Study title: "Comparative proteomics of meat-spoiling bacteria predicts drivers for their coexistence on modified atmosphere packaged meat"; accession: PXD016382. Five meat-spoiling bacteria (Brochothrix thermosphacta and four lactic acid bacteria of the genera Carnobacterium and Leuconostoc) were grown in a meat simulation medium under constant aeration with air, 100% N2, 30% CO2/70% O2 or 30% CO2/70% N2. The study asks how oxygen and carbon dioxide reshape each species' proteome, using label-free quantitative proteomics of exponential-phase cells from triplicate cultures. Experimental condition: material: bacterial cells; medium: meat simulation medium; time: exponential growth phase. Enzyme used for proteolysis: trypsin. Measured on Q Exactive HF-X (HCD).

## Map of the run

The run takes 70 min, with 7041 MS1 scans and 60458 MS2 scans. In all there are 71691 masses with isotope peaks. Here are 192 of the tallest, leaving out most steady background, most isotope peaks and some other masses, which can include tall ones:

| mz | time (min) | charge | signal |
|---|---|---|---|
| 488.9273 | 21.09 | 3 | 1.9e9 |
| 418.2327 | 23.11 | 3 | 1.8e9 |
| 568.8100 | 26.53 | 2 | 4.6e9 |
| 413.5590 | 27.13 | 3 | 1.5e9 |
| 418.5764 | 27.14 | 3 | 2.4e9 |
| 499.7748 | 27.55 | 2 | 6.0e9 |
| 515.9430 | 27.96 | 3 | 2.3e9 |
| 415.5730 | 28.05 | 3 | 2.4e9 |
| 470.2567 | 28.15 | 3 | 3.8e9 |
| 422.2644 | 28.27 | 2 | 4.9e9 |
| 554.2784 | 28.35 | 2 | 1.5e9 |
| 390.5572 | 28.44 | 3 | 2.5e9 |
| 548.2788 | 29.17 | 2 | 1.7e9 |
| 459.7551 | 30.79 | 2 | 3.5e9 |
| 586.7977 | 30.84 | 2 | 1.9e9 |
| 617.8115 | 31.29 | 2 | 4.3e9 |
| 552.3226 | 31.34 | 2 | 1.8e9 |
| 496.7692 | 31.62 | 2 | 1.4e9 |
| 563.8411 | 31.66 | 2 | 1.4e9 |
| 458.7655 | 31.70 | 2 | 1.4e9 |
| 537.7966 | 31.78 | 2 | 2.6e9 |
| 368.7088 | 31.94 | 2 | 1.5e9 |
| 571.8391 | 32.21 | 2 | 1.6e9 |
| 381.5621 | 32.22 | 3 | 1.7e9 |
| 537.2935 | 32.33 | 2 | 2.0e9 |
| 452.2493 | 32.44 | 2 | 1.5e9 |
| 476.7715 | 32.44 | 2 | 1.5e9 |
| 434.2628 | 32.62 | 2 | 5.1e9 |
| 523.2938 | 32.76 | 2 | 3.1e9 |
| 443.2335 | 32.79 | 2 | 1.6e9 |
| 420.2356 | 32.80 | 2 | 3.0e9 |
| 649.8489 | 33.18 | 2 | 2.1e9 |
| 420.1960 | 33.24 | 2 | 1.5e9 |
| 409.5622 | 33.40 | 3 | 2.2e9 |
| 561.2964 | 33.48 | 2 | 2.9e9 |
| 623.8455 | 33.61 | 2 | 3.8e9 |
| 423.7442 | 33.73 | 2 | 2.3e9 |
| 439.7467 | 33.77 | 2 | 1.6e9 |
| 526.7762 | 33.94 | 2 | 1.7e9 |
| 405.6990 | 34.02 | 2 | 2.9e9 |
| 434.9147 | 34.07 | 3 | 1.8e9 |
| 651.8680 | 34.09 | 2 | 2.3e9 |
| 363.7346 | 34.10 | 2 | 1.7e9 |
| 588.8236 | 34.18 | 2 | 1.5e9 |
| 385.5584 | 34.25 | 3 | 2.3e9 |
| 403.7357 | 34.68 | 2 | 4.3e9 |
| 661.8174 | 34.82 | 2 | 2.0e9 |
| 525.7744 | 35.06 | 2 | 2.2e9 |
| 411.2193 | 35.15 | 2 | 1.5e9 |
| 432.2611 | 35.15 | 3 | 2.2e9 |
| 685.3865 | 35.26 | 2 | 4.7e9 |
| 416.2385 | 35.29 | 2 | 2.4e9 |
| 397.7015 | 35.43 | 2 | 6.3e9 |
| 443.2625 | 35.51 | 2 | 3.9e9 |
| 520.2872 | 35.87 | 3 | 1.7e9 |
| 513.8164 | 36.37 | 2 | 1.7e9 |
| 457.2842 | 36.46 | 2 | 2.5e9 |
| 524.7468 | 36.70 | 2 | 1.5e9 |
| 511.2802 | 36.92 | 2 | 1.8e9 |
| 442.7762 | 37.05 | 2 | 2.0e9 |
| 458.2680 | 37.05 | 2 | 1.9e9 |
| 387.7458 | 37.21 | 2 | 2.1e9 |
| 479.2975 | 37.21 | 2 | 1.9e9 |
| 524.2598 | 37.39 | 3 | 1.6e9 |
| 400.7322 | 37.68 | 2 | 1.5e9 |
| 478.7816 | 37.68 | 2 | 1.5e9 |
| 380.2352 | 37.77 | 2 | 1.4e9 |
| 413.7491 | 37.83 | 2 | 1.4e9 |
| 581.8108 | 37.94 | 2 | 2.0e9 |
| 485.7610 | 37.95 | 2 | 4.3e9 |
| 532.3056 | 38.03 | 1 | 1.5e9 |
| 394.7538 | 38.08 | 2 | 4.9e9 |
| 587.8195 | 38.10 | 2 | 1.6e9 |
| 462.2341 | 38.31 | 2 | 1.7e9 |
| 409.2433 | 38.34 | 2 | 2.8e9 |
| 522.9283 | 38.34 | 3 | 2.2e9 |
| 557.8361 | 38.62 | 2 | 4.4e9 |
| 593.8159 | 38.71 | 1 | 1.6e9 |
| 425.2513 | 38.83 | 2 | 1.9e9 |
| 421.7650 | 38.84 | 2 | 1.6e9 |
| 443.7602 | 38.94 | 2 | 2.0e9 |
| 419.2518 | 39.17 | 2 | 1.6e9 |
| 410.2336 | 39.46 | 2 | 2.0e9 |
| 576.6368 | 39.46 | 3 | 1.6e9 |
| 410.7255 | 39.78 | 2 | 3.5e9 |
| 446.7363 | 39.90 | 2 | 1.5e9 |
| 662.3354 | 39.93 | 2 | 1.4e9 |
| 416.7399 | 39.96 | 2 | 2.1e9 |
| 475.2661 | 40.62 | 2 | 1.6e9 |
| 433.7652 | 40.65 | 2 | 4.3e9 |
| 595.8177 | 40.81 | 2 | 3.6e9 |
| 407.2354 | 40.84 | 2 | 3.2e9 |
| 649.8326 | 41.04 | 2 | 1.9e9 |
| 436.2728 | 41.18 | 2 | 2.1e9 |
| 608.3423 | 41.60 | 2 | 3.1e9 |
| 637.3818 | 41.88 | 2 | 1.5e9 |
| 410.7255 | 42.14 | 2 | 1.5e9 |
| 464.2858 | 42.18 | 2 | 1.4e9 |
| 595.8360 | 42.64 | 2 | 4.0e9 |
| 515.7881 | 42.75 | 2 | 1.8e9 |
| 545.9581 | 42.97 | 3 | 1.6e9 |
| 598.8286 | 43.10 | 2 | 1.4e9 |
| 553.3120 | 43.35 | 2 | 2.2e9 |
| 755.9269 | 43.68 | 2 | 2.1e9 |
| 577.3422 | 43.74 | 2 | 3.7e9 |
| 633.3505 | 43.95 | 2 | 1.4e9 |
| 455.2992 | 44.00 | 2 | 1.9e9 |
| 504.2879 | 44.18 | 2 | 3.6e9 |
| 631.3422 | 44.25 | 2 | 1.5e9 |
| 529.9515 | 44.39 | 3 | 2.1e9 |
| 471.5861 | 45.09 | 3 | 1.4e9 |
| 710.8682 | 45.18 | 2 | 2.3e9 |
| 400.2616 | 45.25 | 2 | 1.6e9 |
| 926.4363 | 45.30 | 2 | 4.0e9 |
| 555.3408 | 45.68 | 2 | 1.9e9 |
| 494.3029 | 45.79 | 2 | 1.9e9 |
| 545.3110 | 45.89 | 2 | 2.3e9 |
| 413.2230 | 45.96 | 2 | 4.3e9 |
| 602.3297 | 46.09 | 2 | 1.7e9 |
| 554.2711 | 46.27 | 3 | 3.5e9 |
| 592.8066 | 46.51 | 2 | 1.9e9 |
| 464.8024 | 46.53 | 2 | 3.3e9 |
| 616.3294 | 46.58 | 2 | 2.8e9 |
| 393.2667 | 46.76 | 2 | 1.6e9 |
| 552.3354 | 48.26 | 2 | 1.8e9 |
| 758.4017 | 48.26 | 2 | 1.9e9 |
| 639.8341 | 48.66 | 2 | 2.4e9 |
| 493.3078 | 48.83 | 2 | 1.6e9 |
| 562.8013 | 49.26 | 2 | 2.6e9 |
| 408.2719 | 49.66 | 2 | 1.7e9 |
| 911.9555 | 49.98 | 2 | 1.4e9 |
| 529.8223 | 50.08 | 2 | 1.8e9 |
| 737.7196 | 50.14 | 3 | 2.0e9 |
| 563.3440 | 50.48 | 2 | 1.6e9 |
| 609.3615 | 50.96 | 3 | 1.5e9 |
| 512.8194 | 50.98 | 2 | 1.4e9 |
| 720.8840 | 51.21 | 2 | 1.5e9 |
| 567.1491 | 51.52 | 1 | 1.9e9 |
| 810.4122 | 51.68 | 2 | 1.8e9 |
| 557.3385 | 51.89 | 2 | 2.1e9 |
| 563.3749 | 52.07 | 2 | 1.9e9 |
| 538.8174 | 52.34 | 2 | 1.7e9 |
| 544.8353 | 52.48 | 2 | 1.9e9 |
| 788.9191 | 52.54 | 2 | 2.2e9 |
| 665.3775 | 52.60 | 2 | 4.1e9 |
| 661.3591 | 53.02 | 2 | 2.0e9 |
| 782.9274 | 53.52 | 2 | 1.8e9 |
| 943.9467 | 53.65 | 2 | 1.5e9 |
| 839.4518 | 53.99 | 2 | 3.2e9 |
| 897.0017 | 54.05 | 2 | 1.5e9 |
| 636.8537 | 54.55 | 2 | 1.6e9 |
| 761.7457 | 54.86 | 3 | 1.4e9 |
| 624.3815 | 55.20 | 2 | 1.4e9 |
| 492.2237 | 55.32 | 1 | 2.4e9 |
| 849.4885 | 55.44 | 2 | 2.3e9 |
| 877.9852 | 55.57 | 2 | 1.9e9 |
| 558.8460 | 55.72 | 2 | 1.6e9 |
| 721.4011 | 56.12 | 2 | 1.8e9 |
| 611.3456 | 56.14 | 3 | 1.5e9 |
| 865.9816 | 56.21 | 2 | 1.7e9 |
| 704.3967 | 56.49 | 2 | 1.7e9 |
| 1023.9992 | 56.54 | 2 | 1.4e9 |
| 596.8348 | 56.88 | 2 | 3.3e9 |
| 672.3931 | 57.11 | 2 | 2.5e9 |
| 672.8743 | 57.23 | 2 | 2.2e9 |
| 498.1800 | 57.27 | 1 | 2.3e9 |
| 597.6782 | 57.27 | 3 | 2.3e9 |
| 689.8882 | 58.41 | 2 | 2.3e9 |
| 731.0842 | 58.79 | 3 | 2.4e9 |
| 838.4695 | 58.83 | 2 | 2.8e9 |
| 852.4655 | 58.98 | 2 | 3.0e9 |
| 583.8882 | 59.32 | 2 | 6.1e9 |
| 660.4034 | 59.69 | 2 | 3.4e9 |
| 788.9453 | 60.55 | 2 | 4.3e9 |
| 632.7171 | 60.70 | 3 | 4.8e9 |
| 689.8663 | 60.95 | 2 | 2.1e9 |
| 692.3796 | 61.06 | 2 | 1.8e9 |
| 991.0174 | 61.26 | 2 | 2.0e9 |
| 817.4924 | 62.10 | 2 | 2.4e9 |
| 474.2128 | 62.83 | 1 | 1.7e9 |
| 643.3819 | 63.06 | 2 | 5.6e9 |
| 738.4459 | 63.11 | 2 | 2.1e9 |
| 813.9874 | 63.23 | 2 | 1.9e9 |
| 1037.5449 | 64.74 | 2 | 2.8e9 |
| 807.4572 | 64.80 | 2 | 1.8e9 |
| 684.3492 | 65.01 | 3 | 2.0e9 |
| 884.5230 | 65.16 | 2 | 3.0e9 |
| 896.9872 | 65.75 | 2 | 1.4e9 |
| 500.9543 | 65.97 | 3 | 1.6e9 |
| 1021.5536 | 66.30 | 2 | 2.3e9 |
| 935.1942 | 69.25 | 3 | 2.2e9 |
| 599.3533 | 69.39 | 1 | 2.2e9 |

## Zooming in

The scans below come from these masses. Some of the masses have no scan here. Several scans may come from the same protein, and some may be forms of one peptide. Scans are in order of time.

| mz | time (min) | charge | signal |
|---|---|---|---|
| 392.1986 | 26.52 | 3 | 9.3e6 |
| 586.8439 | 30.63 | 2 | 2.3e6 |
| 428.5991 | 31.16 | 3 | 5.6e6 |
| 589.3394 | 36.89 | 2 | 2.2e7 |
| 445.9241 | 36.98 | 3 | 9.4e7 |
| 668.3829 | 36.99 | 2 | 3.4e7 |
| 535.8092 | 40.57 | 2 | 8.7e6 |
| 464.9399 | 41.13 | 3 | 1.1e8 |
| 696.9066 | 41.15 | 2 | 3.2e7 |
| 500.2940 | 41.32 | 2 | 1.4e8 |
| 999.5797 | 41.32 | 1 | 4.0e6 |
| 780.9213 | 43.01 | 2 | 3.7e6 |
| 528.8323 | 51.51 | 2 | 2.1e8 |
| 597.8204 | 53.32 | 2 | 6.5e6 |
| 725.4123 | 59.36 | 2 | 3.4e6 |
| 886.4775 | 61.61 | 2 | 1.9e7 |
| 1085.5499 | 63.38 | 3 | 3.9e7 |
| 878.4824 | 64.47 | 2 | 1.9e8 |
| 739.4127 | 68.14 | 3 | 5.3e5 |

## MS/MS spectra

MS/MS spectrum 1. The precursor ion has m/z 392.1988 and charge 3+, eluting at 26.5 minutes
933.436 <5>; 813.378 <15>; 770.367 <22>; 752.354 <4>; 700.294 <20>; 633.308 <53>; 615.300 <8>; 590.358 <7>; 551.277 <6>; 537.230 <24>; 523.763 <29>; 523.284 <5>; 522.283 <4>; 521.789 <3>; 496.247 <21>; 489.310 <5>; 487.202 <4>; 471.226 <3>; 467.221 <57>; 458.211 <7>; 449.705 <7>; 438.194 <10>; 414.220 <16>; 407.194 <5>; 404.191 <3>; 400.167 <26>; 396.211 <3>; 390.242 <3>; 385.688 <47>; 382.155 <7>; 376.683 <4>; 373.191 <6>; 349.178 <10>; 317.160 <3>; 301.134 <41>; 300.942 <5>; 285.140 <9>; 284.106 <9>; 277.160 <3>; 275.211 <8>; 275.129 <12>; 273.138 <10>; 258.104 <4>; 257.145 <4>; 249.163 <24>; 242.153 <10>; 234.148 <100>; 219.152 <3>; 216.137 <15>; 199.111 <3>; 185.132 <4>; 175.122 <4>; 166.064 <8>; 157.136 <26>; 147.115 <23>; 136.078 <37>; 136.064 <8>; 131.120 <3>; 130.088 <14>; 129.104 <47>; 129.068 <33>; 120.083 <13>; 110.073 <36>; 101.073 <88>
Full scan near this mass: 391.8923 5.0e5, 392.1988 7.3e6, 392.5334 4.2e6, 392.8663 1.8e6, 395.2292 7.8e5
Potential peptides:
1. GAIYHHFDSK - confident, 99%
From: TetR/AcrR family transcriptional regulator (CNY62_08620, A0A1D2LXV7)
Labelled peaks: 234.148 = y2 | 101.073 = a2 | 467.221 = y7²⁺ | 633.308 = y5 | 129.104 = y1-H2O | 385.688 = y6²⁺ | 301.134 = internal YH | 136.078 = imm(Y) | 110.073 = imm(H) | 129.068 = b2 | 523.763 = y8²⁺ | 400.167 = internal HFD | 157.136 = internal AI-CO | 249.163 = internal IY-CO | 537.230 = internal HHFD | 147.115 = y1 | 770.367 = y6 | 496.247 = y4 | 414.220 = internal IYH | 216.137 = y2-H2O | 130.088 = y1-NH3 | 120.083 = imm(F) | 275.129 = internal HH | 242.153 = b3 | 349.178 = y3 | 273.138 = internal YH-CO | 438.194 = internal YHH | 285.140 = internal HF | 615.300 = y5-H2O | 458.211 = y7-H2O²⁺ | 551.277 = internal IYHH | 373.191 = y9³⁺ | 933.436 = y7 | 257.145 = internal HF-CO | 487.202 = internal HFDS | 752.354 = y6-H2O | 185.132 = internal AI | 376.683 = y6-H2O²⁺ | 471.226 = b8²⁺ | 317.160 = y5²⁺ | 277.160 = internal IY

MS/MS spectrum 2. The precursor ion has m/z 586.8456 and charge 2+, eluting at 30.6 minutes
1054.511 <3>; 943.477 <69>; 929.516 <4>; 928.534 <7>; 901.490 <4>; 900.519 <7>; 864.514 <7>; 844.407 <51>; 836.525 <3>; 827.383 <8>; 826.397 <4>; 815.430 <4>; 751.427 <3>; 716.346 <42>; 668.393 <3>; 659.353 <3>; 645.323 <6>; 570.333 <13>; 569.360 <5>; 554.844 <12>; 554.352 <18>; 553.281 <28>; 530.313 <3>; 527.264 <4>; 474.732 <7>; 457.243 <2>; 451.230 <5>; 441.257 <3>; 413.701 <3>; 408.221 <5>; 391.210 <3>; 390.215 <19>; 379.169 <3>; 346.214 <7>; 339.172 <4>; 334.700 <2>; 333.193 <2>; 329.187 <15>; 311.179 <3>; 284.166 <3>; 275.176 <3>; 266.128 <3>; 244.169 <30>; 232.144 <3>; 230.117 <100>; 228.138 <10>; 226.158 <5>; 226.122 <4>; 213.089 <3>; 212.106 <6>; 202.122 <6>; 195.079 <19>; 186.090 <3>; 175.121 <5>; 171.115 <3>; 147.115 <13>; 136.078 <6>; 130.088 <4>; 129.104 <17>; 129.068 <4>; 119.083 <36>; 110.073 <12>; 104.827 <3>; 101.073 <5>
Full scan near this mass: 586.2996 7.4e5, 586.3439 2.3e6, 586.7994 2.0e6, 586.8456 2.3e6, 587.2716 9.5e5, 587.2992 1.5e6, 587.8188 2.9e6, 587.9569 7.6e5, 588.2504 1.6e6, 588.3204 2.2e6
Potential peptides:
1. RGVQVQM[Oxidation]IPK at M+1 - leaning, 80%
2. anything else - doubtful, 20%
From: 23S rRNA (Guanosine(2251)-2'-O)-methyltransferase RlmB (rlmB, A0A1D2KGZ7), if the peptide is right
Labelled peaks: 244.169 = y2 | 129.104 = y1-H2O | 147.115 = y1 | 864.514 = b8-CH4SO | 226.158 = y2-H2O | 408.221 = b7²⁺ | 101.073 = imm(Q) | 130.088 = y1-NH3 | 815.430 = b7 | 668.393 = b6 | 751.427 = b7-CH4SO | 334.700 = b6²⁺

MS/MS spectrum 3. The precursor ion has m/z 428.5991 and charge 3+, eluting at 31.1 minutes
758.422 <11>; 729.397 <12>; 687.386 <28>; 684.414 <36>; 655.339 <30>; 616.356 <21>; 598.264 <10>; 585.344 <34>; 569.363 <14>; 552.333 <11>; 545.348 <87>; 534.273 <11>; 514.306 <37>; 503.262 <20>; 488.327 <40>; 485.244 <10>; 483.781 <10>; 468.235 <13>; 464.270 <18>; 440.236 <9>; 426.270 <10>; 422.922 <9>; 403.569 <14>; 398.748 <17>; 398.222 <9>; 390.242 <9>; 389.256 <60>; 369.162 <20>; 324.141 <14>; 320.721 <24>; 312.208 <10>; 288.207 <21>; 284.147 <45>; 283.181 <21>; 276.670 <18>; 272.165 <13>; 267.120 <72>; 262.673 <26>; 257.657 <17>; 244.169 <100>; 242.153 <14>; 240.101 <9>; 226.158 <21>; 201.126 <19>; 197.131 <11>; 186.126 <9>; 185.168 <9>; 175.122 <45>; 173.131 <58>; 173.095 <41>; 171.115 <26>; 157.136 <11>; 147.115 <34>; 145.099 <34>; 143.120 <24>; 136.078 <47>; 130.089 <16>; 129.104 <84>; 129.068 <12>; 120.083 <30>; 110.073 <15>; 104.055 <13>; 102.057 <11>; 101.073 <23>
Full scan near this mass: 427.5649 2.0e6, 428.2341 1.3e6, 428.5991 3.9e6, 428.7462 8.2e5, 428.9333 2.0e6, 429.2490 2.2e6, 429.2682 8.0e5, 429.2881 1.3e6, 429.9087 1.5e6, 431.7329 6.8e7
Potential peptides:
1. KRGVQVQMIPK - confident, 99%
From: 23S rRNA (Guanosine(2251)-2'-O)-methyltransferase RlmB (rlmB, A0A1D2KGZ7)
Labelled peaks: 244.169 = y2 | 129.104 = y1-H2O | 147.115 = y1 | 101.073 = imm(Q) | 616.356 = y5 | 226.158 = y2-H2O | 276.670 = b5-NH3²⁺ | 464.270 = b8²⁺ | 398.748 = b7²⁺ | 130.089 = y1-NH3 | 569.363 = b5 | 104.055 = imm(M) | 552.333 = b5-NH3 | 422.922 = parent-NH3³⁺

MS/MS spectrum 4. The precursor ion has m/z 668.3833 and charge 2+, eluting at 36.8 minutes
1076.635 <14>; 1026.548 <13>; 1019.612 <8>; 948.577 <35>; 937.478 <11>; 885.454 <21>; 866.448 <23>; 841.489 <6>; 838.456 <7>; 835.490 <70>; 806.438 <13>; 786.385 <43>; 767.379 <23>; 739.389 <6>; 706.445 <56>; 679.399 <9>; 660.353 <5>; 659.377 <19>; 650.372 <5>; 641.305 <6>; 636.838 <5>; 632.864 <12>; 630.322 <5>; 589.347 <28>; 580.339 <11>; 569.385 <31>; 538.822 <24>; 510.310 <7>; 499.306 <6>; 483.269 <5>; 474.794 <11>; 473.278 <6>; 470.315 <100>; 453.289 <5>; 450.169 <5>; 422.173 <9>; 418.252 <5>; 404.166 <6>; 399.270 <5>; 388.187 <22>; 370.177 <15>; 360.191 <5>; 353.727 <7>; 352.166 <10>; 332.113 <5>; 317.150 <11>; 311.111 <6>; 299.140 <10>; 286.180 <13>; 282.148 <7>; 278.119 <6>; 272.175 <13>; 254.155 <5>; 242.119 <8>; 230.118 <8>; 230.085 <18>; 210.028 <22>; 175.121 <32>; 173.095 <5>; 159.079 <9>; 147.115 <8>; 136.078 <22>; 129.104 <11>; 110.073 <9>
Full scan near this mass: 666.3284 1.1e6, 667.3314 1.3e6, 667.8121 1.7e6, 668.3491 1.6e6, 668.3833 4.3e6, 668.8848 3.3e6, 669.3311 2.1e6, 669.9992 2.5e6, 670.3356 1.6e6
Potential peptides:
1. ASTGAIEHVPVVR - confident, 99%
From: 23S rRNA (Guanosine(2251)-2'-O)-methyltransferase RlmB (rlmB, A0A1D2KGZ7)
Labelled peaks: 470.315 = y4 | 835.490 = y7 | 706.445 = y6 | 948.577 = y8 | 175.121 = y1 | 569.385 = y5 | 589.347 = y11²⁺ | 538.822 = y10²⁺ | 767.379 = b8 | 866.448 = b9 | 388.187 = b5 | 659.377 = parent-H2O²⁺ | 370.177 = b5-H2O | 1076.635 = y10 | 632.864 = y12²⁺ | 580.339 = y11-H2O²⁺ | 474.794 = y8²⁺ | 317.150 = b4 | 299.140 = b4-H2O | 110.073 = imm(H) | 159.079 = b2 | 242.119 = b3-H2O | 230.118 = internal TGA | 1019.612 = y9 | 353.727 = y6²⁺ | 510.310 = y9²⁺ | 838.456 = a9 | 739.389 = a8 | 360.191 = a5 | 453.289 = y4-NH3 | 630.322 = b7 | 418.252 = y7²⁺

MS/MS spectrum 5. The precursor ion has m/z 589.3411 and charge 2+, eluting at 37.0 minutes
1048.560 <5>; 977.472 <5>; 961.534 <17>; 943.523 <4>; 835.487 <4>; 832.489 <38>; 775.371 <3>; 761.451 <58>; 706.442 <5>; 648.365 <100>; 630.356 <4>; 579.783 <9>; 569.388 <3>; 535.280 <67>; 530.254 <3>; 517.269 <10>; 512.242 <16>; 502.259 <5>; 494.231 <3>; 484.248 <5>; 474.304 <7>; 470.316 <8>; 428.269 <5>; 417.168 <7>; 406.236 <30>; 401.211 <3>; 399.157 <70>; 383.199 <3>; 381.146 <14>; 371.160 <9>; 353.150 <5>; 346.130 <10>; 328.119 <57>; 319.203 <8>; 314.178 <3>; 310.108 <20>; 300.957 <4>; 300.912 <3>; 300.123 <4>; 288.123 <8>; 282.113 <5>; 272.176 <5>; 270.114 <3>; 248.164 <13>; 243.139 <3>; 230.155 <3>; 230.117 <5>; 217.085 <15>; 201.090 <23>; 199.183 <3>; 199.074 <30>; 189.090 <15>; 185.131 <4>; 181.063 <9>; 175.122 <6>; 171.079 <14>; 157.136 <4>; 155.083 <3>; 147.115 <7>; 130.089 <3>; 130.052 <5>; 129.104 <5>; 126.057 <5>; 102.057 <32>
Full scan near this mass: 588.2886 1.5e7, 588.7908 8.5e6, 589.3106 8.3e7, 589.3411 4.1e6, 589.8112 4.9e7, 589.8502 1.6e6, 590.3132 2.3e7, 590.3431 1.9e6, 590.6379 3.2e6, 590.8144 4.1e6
Relative to scan 4, the neutral mass is about 158.08 Da lighter. The peaks in common include that scan's y1, y4, y5, y6 and y7.
Potential peptides:
1. TGAIEHVPVVR - tentative, 55%
2. anything else - tentative, 45%
From: 23S rRNA (Guanosine(2251)-2'-O)-methyltransferase RlmB (rlmB, A0A1D2KGZ7), if the peptide is right
Labelled peaks: 102.057 = imm(E) | 470.316 = y4 | 175.122 = y1 | 706.442 = y6 | 230.117 = b3 | 835.487 = y7 | 569.388 = y5

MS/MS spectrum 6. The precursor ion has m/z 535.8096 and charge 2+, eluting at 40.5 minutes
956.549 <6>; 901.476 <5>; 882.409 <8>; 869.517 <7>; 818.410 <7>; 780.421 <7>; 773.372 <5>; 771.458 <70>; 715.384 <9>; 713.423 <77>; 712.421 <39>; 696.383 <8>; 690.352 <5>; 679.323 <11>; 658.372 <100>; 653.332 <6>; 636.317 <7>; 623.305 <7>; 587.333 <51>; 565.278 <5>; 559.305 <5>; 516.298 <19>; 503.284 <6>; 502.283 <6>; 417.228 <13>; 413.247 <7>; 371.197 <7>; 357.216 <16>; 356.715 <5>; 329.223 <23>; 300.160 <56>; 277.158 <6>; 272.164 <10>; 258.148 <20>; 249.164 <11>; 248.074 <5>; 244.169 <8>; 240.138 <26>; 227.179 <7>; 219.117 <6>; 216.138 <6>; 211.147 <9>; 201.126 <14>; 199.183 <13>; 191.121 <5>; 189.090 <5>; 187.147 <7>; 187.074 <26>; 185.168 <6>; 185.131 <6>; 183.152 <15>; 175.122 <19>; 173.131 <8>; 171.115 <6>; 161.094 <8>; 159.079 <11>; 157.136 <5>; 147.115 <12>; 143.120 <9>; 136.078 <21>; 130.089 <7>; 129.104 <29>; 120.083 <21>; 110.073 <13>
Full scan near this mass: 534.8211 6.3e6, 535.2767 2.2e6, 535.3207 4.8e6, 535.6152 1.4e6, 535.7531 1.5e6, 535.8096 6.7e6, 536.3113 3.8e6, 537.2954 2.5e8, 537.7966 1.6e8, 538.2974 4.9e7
Potential peptides:
1. DAIIAAVNQR - confident, 99%
From: TetR/AcrR family transcriptional regulator (CNY62_08620, A0A1D2LXV7)
Labelled peaks: 658.372 = y6 | 771.458 = y7 | 300.160 = b3 | 587.333 = y5 | 187.074 = b2 | 516.298 = y4 | 175.122 = y1 | 417.228 = y3 | 159.079 = a2 | 272.164 = a3 | 413.247 = b4
Further peaks fit a co-eluting peptide: ISGVPIVNNR (2+, m/z 534.82): 201.126 = b2 | 258.148 = b3 | 357.216 = b4 | 502.283 = y4 | 712.421 = y6

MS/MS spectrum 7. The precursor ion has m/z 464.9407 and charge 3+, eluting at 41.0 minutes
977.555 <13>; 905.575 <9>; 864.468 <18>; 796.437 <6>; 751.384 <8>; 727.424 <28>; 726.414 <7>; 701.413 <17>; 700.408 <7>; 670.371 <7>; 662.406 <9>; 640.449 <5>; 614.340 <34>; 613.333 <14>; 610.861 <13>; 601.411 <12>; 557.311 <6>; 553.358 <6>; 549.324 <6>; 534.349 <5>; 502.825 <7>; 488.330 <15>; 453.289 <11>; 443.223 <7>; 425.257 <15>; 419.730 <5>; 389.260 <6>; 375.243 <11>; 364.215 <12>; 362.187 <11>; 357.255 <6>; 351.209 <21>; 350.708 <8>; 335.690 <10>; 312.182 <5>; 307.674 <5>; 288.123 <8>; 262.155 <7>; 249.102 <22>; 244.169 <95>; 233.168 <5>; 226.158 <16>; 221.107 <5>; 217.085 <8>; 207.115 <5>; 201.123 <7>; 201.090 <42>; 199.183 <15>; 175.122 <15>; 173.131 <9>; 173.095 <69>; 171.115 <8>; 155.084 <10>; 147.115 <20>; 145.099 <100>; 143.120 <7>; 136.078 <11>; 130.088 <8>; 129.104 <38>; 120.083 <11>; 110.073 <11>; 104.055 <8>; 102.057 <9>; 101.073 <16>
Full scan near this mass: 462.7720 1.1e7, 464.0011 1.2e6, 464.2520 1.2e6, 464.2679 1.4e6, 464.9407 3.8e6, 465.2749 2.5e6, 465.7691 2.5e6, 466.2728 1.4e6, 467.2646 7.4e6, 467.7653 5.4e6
Potential peptides:
1. TADTVGAHGIIIPK - confident, 99%
From: 23S rRNA (Guanosine(2251)-2'-O)-methyltransferase RlmB (rlmB, A0A1D2KGZ7)
Labelled peaks: 145.099 = a2 | 244.169 = y2 | 173.095 = b2 | 129.104 = y1-H2O | 147.115 = y1 | 226.158 = y2-H2O | 610.861 = y12²⁺ | 110.073 = imm(H) | 453.289 = y9²⁺ | 155.084 = b2-H2O | 905.575 = y9 | 288.123 = b3 | 130.088 = y1-NH3 | 502.825 = y10²⁺ | 357.255 = y3 | 389.260 = y7²⁺ | 640.449 = y6

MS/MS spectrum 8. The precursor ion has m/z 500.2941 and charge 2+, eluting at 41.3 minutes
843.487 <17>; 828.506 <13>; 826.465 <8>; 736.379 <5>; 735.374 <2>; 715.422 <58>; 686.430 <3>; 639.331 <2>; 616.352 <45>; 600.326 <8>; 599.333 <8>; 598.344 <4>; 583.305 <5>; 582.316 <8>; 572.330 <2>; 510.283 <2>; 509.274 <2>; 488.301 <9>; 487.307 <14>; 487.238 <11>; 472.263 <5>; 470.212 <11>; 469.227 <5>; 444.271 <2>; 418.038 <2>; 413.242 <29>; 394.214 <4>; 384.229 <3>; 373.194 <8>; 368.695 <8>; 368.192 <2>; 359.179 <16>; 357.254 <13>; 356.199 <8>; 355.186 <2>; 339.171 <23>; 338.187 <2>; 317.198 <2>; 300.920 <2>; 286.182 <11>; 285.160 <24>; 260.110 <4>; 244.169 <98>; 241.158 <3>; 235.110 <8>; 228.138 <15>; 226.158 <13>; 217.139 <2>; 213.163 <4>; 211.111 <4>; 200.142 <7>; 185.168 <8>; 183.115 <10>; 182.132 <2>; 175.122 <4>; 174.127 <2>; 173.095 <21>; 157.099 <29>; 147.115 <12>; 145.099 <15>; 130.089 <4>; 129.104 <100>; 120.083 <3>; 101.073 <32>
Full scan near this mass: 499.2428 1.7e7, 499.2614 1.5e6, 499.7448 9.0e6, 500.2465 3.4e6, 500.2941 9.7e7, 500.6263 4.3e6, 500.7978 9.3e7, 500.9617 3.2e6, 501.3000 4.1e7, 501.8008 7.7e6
Relative to scan 3, this peptide measures about 284.20 Da lighter. Recurring here: scan 3's y1, y2 and y5. Shifted by that mass: scan 3's b5 to 285.160 (b3 here).
Potential peptides:
1. GVQVQMIPK - confident, 99%
From: 23S rRNA (Guanosine(2251)-2'-O)-methyltransferase RlmB (rlmB, A0A1D2KGZ7)
Labelled peaks: 129.104 = a2 | 244.169 = y2 | 715.422 = y6 | 616.352 = y5 | 101.073 = imm(Q) | 157.099 = b2 | 285.160 = b3 | 843.487 = y7 | 359.179 = internal VQM | 228.138 = internal VQ | 357.254 = y3 | 226.158 = y2-H2O | 147.115 = y1 | 487.238 = internal QVQM | 488.301 = y4 | 826.465 = y7-NH3 | 373.194 = internal QMI | 356.199 = internal QVQ | 599.333 = y5-NH3 | 200.142 = internal VQ-CO | 472.263 = internal VQMI | 260.110 = internal QM | 130.089 = y1-NH3 | 384.229 = b4
Further peaks fit a co-eluting peptide: TAIVEGLAAR (2+, m/z 500.80): 173.095 = b2 | 175.122 = y1 | 286.182 = b3 | 317.198 = y3 | 487.307 = y5 | 828.506 = y8

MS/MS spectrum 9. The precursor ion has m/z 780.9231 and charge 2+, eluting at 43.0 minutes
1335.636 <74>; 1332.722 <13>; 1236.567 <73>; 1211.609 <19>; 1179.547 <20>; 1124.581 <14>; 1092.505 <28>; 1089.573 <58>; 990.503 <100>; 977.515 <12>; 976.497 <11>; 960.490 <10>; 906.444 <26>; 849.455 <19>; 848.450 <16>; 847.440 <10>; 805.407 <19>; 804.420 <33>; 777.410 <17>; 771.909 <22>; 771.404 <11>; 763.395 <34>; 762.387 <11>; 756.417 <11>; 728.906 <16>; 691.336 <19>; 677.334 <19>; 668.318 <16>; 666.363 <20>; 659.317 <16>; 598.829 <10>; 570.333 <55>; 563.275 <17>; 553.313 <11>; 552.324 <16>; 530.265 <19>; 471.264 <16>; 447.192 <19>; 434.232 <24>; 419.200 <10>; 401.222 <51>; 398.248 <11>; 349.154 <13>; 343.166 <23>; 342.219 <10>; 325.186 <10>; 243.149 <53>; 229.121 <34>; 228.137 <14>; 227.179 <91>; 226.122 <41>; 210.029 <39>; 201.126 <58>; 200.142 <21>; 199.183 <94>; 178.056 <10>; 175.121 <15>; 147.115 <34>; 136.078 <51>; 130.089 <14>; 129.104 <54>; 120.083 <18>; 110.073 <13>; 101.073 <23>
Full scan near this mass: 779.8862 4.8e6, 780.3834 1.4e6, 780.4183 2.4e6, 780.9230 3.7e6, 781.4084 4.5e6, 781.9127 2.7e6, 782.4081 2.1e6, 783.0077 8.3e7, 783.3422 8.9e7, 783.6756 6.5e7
Potential peptides:
1. DINKVWLQEGTEK at M+1 - confident, 99%
From: 23S rRNA (Guanosine(2251)-2'-O)-methyltransferase RlmB (rlmB, A0A1D2KGZ7)
Labelled peaks: 990.503 = y8 | 1089.573 = y9 | 201.126 = a2 | 570.333 = b5 | 129.104 = y1-H2O | 147.115 = y1 | 229.121 = b2 | 804.420 = y7 | 434.232 = y4 | 343.166 = b3 | 101.073 = imm(Q) | 771.909 = parent-NH3²⁺ | 666.363 = y11²⁺ | 691.336 = y6 | 563.275 = y5 | 552.324 = b5-H2O | 471.264 = b4 | 130.089 = y1-NH3 | 756.417 = b6 | 342.219 = internal NKV

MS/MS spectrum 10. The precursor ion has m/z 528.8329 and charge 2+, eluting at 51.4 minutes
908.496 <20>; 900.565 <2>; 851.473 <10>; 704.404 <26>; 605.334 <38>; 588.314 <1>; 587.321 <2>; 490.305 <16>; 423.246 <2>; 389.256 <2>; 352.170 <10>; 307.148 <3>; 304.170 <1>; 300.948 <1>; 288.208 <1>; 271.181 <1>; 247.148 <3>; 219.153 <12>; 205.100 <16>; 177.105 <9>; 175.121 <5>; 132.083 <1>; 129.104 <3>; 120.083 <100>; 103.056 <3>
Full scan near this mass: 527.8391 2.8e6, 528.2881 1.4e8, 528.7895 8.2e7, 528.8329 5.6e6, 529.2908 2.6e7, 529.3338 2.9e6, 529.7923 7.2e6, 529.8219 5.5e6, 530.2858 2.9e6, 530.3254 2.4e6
Potential peptides:
1. GVGSQILALAK - tentative, 60%
2. anything else - tentative, 40%
From: 23S rRNA (Guanosine(2251)-2'-O)-methyltransferase RlmB (rlmB, A0A1D2KGZ7), if the peptide is right
Labelled peaks: 129.104 = a2 | 900.565 = y9

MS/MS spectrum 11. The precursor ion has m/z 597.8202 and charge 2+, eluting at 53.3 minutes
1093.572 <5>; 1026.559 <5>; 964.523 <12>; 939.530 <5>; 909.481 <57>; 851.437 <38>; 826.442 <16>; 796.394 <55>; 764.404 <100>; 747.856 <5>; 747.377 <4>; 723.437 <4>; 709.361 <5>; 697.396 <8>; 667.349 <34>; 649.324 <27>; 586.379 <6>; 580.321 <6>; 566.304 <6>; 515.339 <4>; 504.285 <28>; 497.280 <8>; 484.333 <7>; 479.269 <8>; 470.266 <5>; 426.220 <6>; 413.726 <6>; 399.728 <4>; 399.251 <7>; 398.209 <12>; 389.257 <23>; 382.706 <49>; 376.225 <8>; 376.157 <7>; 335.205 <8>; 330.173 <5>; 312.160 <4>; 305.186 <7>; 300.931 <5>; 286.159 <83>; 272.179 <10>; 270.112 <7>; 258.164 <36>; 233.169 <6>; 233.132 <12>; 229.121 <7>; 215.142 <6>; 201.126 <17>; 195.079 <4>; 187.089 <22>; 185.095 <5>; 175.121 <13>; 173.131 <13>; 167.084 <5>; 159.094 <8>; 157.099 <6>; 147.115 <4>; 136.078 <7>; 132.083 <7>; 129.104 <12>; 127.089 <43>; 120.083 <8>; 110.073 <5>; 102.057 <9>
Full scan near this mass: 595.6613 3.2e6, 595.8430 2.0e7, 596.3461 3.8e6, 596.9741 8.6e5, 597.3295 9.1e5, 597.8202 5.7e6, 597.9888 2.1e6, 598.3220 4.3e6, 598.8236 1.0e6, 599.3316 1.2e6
Potential peptides:
1. VWIFGTDASAK - confident, 99%
From: 23S rRNA (Guanosine(2251)-2'-O)-methyltransferase RlmB (rlmB, A0A1D2KGZ7)
Labelled peaks: 286.159 = b2 | 909.481 = y9 | 796.394 = y8 | 258.164 = a2 | 649.324 = y7 | 201.126 = y2-NH3 | 129.104 = y1-H2O | 376.225 = y4 | 159.094 = imm(W) | 120.083 = imm(F) | 305.186 = y3 | 147.115 = y1

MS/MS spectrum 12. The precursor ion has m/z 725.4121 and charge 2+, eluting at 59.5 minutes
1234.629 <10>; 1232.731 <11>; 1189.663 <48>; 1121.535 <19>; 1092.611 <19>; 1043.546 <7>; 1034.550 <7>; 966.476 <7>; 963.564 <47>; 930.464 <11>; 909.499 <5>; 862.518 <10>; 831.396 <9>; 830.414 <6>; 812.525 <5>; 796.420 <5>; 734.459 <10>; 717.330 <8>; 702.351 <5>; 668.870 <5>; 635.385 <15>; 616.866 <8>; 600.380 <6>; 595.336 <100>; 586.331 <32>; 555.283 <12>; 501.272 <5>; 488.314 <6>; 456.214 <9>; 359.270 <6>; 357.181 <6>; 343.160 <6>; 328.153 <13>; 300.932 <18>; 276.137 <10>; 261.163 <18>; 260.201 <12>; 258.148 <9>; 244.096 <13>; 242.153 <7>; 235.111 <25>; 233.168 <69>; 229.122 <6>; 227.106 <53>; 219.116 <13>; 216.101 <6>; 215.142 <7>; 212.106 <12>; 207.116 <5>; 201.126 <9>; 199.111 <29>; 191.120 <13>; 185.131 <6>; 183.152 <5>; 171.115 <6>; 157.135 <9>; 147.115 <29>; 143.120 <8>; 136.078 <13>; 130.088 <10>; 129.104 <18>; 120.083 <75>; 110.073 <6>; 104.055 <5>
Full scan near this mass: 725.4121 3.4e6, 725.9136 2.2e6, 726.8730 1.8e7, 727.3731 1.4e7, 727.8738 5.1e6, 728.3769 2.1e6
Potential peptides:
1. LFPETQVFEVIK - confident, 99%
From: TetR/AcrR family transcriptional regulator (CNY62_08620, A0A1D2LXV7)
Labelled peaks: 595.336 = y10²⁺ | 120.083 = imm(F) | 233.168 = a2 | 227.106 = internal PE | 1189.663 = y10 | 963.564 = y8 | 586.331 = y10-H2O²⁺ | 147.115 = y1 | 199.111 = internal PE-CO | 1092.611 = y9 | 261.163 = b2 | 129.104 = y1-H2O | 635.385 = y5 | 328.153 = internal PET | 260.201 = y2 | 555.283 = internal PETQV | 130.088 = y1-NH3 | 734.459 = y6 | 862.518 = y7 | 201.126 = internal EV-CO | 456.214 = internal PETQ | 359.270 = y3 | 488.314 = y4 | 229.122 = internal EV | 668.870 = y11²⁺ | 702.351 = internal PETQVF

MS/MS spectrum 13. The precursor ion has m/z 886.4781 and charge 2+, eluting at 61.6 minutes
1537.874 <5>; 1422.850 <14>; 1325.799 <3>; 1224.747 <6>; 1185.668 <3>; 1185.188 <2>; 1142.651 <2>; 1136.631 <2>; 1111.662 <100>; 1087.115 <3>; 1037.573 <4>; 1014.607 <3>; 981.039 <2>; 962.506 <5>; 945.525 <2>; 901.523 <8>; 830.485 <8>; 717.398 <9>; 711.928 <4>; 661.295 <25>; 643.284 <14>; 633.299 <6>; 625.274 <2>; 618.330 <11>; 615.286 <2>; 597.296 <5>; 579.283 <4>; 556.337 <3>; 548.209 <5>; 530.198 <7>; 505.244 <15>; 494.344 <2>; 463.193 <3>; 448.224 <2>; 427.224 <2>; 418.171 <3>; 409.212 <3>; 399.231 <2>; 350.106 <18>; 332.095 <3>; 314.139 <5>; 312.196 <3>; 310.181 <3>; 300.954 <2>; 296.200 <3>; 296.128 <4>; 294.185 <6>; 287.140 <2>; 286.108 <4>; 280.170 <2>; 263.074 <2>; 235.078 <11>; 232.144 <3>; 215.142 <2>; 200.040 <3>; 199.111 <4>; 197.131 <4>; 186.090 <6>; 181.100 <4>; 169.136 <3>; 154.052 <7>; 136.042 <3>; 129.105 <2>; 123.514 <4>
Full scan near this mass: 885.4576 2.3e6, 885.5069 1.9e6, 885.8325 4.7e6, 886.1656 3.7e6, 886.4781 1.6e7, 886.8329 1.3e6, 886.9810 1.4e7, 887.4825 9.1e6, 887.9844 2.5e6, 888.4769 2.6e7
Potential peptides:
1. SM[Oxidation]DPTLPLALVIGSEGR - confident, 99%
From: 23S rRNA (Guanosine(2251)-2'-O)-methyltransferase RlmB (rlmB, A0A1D2KGZ7)
Labelled peaks: 1111.662 = y11 | 661.295 = b6 | 350.106 = b3 | 505.244 = y5 | 643.284 = b6-H2O | 1422.850 = y14 | 618.330 = y6 | 235.078 = b2 | 717.398 = y7 | 830.485 = y8 | 901.523 = y9 | 530.198 = b5-H2O | 294.185 = internal PTL-H2O | 633.299 = a6 | 1224.747 = y12 | 597.296 = b6-CH4SO | 548.209 = b5 | 1537.874 = y15 | 314.139 = internal DPT | 286.108 = b3-CH4SO | 181.100 = internal PT-H2O | 296.128 = internal DPT-H2O | 199.111 = internal PT | 711.928 = y14²⁺ | 197.131 = internal TL-H2O | 312.196 = internal PTL | 1014.607 = y10 | 232.144 = y2 | 1325.799 = y13 | 556.337 = y11²⁺ | 332.095 = b3-H2O | 494.344 = internal PLALV | 448.224 = y4 | 427.224 = internal DPTL | 263.074 = internal M[Oxidation]D | 215.142 = internal TL

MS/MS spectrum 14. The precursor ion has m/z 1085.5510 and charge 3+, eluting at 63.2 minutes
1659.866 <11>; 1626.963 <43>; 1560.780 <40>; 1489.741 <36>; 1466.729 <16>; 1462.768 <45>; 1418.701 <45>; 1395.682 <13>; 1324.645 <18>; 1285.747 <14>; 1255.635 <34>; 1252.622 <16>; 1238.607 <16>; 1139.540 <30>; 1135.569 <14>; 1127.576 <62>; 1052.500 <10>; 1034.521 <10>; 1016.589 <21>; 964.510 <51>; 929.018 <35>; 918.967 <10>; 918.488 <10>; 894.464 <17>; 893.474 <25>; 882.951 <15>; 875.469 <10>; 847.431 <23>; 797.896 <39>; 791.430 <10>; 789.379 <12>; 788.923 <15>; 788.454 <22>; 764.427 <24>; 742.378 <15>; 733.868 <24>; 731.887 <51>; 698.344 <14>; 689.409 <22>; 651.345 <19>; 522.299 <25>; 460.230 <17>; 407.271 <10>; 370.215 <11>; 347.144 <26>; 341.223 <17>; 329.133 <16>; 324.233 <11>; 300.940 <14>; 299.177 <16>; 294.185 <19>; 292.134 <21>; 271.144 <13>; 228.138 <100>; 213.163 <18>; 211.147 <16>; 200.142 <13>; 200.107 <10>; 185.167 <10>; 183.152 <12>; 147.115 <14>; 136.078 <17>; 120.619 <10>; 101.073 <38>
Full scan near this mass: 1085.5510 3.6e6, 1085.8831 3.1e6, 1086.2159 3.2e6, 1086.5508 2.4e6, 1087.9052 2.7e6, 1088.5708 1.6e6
Potential peptides:
1. MSQLTDQVHQGVAAQVAAYQYAELEDLFK at M+1 - confident, 99%
From: 23S rRNA (Guanosine(2251)-2'-O)-methyltransferase RlmB (rlmB, A0A1D2KGZ7)
Labelled peaks: 228.138 = internal QV | 1127.576 = y9 | 964.510 = y8 | 1418.701 = y11 | 1560.780 = y13 | 797.896 = b15²⁺ | 101.073 = imm(Q) | 1489.741 = y12 | 1255.635 = y10 | 347.144 = b3 | 893.474 = y7 | 522.299 = y4 | 764.427 = y6 | 733.868 = b14²⁺ | 847.431 = b16²⁺ | 292.134 = internal YQ | 651.345 = y5 | 294.185 = y2 | 1324.645 = b12 | 136.078 = imm(Y) | 460.230 = b4 | 894.464 = y15²⁺ | 299.177 = internal AQV | 329.133 = b3-H2O | 1466.729 = b14 | 1238.607 = y10-NH3 | 882.951 = b17²⁺ | 147.115 = y1 | 698.344 = b13²⁺ | 200.142 = internal QV-CO | 271.144 = internal AAQ | 1395.682 = b13 | 789.379 = b15-NH3²⁺ | 370.215 = internal VAAQ | 875.469 = y7-H2O | 407.271 = y3 | 200.107 = internal AQ

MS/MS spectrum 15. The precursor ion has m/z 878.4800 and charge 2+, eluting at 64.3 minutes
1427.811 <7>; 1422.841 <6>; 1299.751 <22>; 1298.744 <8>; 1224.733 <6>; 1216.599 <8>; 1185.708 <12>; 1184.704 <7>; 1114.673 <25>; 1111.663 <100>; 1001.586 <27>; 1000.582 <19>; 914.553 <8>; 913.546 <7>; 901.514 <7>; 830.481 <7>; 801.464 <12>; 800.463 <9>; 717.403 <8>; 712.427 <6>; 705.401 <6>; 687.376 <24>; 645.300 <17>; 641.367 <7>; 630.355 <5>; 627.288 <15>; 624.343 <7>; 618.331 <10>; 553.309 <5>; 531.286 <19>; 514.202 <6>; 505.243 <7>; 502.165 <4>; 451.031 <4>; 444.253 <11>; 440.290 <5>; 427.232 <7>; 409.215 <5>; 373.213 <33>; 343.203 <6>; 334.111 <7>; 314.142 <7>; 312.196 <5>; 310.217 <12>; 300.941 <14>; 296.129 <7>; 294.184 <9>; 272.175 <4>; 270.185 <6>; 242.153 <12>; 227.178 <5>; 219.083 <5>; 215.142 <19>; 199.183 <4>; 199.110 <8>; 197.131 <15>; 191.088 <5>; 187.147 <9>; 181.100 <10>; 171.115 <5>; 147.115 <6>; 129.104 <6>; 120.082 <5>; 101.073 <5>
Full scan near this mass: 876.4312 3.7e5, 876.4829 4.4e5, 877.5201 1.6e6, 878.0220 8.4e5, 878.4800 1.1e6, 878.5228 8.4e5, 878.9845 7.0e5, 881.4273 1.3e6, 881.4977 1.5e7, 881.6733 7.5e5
Compared with scan 13, this peptide measures about 16.00 Da lighter. The peaks in common include that scan's y5, y6, y7, y8, y9, y11, y12 and y14. Moved by the same mass: that scan's b2 to 219.083, b3 to 334.111, b6 to 645.300.
Potential peptides:
1. SMDPTLPLALVIGSEGR - confident, 99%
From: 23S rRNA (Guanosine(2251)-2'-O)-methyltransferase RlmB (rlmB, A0A1D2KGZ7)
Labelled peaks: 1111.663 = y11 | 645.300 = b6 | 627.288 = b6-H2O | 618.331 = y6 | 294.184 = internal PTL-H2O | 717.403 = y7 | 901.514 = y9 | 505.243 = y5 | 830.481 = y8 | 334.111 = b3 | 1224.733 = y12 | 270.185 = internal VIG | 1422.841 = y14 | 514.202 = b5-H2O | 312.196 = internal PTL | 191.088 = a2 | 219.083 = b2
Further peaks fit a co-eluting peptide: ITLQNALSLIGVSAPEK (2+, m/z 877.52): 147.115 = y1 | 215.142 = b2 | 373.213 = y3 | 444.253 = y4 | 531.286 = y5 | 630.355 = y6 | 641.367 = b6 | 687.376 = y7 | 800.463 = y8 | 913.546 = y9 | 1000.582 = y10 | 1184.704 = y12 | 1298.744 = y13

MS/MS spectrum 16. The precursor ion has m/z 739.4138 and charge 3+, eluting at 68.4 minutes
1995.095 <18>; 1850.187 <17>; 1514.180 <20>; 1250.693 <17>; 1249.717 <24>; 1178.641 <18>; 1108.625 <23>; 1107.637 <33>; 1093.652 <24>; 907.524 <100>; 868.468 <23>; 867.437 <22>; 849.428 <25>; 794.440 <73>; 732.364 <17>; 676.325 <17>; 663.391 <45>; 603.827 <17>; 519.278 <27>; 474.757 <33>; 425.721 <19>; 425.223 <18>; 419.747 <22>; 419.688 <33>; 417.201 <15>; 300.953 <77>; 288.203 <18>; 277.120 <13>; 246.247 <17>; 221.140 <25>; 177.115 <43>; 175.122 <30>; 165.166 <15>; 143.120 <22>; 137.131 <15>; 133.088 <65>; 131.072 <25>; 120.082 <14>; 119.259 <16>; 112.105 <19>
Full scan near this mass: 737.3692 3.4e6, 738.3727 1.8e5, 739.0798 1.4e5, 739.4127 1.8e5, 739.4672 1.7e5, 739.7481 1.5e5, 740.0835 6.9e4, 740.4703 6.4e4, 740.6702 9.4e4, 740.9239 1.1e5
Potential peptides:
1. GHVTSLNASVAASLLMFEVLR at M+1 - fairly confident, 90%
From: 23S rRNA (Guanosine(2251)-2'-O)-methyltransferase RlmB (rlmB, A0A1D2KGZ7)
Labelled peaks: 907.524 = y7 | 794.440 = y6 | 663.391 = y5 | 474.757 = b10-H2O²⁺ | 1107.637 = y9 | 175.122 = y1 | 519.278 = b11²⁺ | 849.428 = b9-H2O | 1249.717 = y11 | 867.437 = b9 | 425.223 = b9-H2O²⁺ | 288.203 = y2 | 120.082 = imm(F)

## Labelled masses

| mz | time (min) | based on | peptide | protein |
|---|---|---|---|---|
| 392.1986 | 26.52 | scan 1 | GAIYHHFDSK | TetR/AcrR family transcriptional regulator (A0A1D2LXV7) |
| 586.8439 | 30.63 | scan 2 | RGVQVQM[Oxidation]IPK at M+1 (uncertain) | rlmB, if the peptide is right |
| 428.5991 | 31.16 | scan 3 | KRGVQVQMIPK | rlmB |
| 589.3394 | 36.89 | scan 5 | TGAIEHVPVVR (uncertain) | rlmB, if the peptide is right |
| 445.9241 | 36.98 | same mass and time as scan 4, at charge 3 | ASTGAIEHVPVVR | rlmB |
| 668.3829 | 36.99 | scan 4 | ASTGAIEHVPVVR | rlmB |
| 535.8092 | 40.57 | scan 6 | DAIIAAVNQR | TetR/AcrR family transcriptional regulator (A0A1D2LXV7) |
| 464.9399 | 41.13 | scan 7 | TADTVGAHGIIIPK | rlmB |
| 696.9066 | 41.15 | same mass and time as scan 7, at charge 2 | TADTVGAHGIIIPK | rlmB |
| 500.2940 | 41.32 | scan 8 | GVQVQMIPK | rlmB |
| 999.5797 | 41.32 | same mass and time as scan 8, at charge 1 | GVQVQMIPK | rlmB |
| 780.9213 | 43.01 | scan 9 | DINKVWLQEGTEK at M+1 | rlmB |
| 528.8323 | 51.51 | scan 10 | GVGSQILALAK (uncertain) | rlmB, if the peptide is right |
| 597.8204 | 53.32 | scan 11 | VWIFGTDASAK | rlmB |
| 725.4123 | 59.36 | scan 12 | LFPETQVFEVIK | TetR/AcrR family transcriptional regulator (A0A1D2LXV7) |
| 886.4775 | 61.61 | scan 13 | SM[Oxidation]DPTLPLALVIGSEGR | rlmB |
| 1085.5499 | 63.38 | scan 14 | MSQLTDQVHQGVAAQVAAYQYAELEDLFK at M+1 | rlmB |
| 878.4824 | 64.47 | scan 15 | SMDPTLPLALVIGSEGR | rlmB |
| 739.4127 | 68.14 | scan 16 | GHVTSLNASVAASLLMFEVLR at M+1 | rlmB |

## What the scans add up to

- Scans 1, 6 and 12: 3 peptides of TetR/AcrR family transcriptional regulator (CNY62_08620, A0A1D2LXV7). These scans cover residues 45-76 of its 213 residues.
- Scans 3, 4, 7, 8, 9, 11, 13, 14, 15 and 16: 9 peptides of 23S rRNA (Guanosine(2251)-2'-O)-methyltransferase RlmB (rlmB, A0A1D2KGZ7). These scans cover residues 21-33, 45-55, 58-86, 115-128, 141-153, 169-179, 184-200 and 220-240 of its 247 residues. Scans 2, 5 and 10 may belong here too.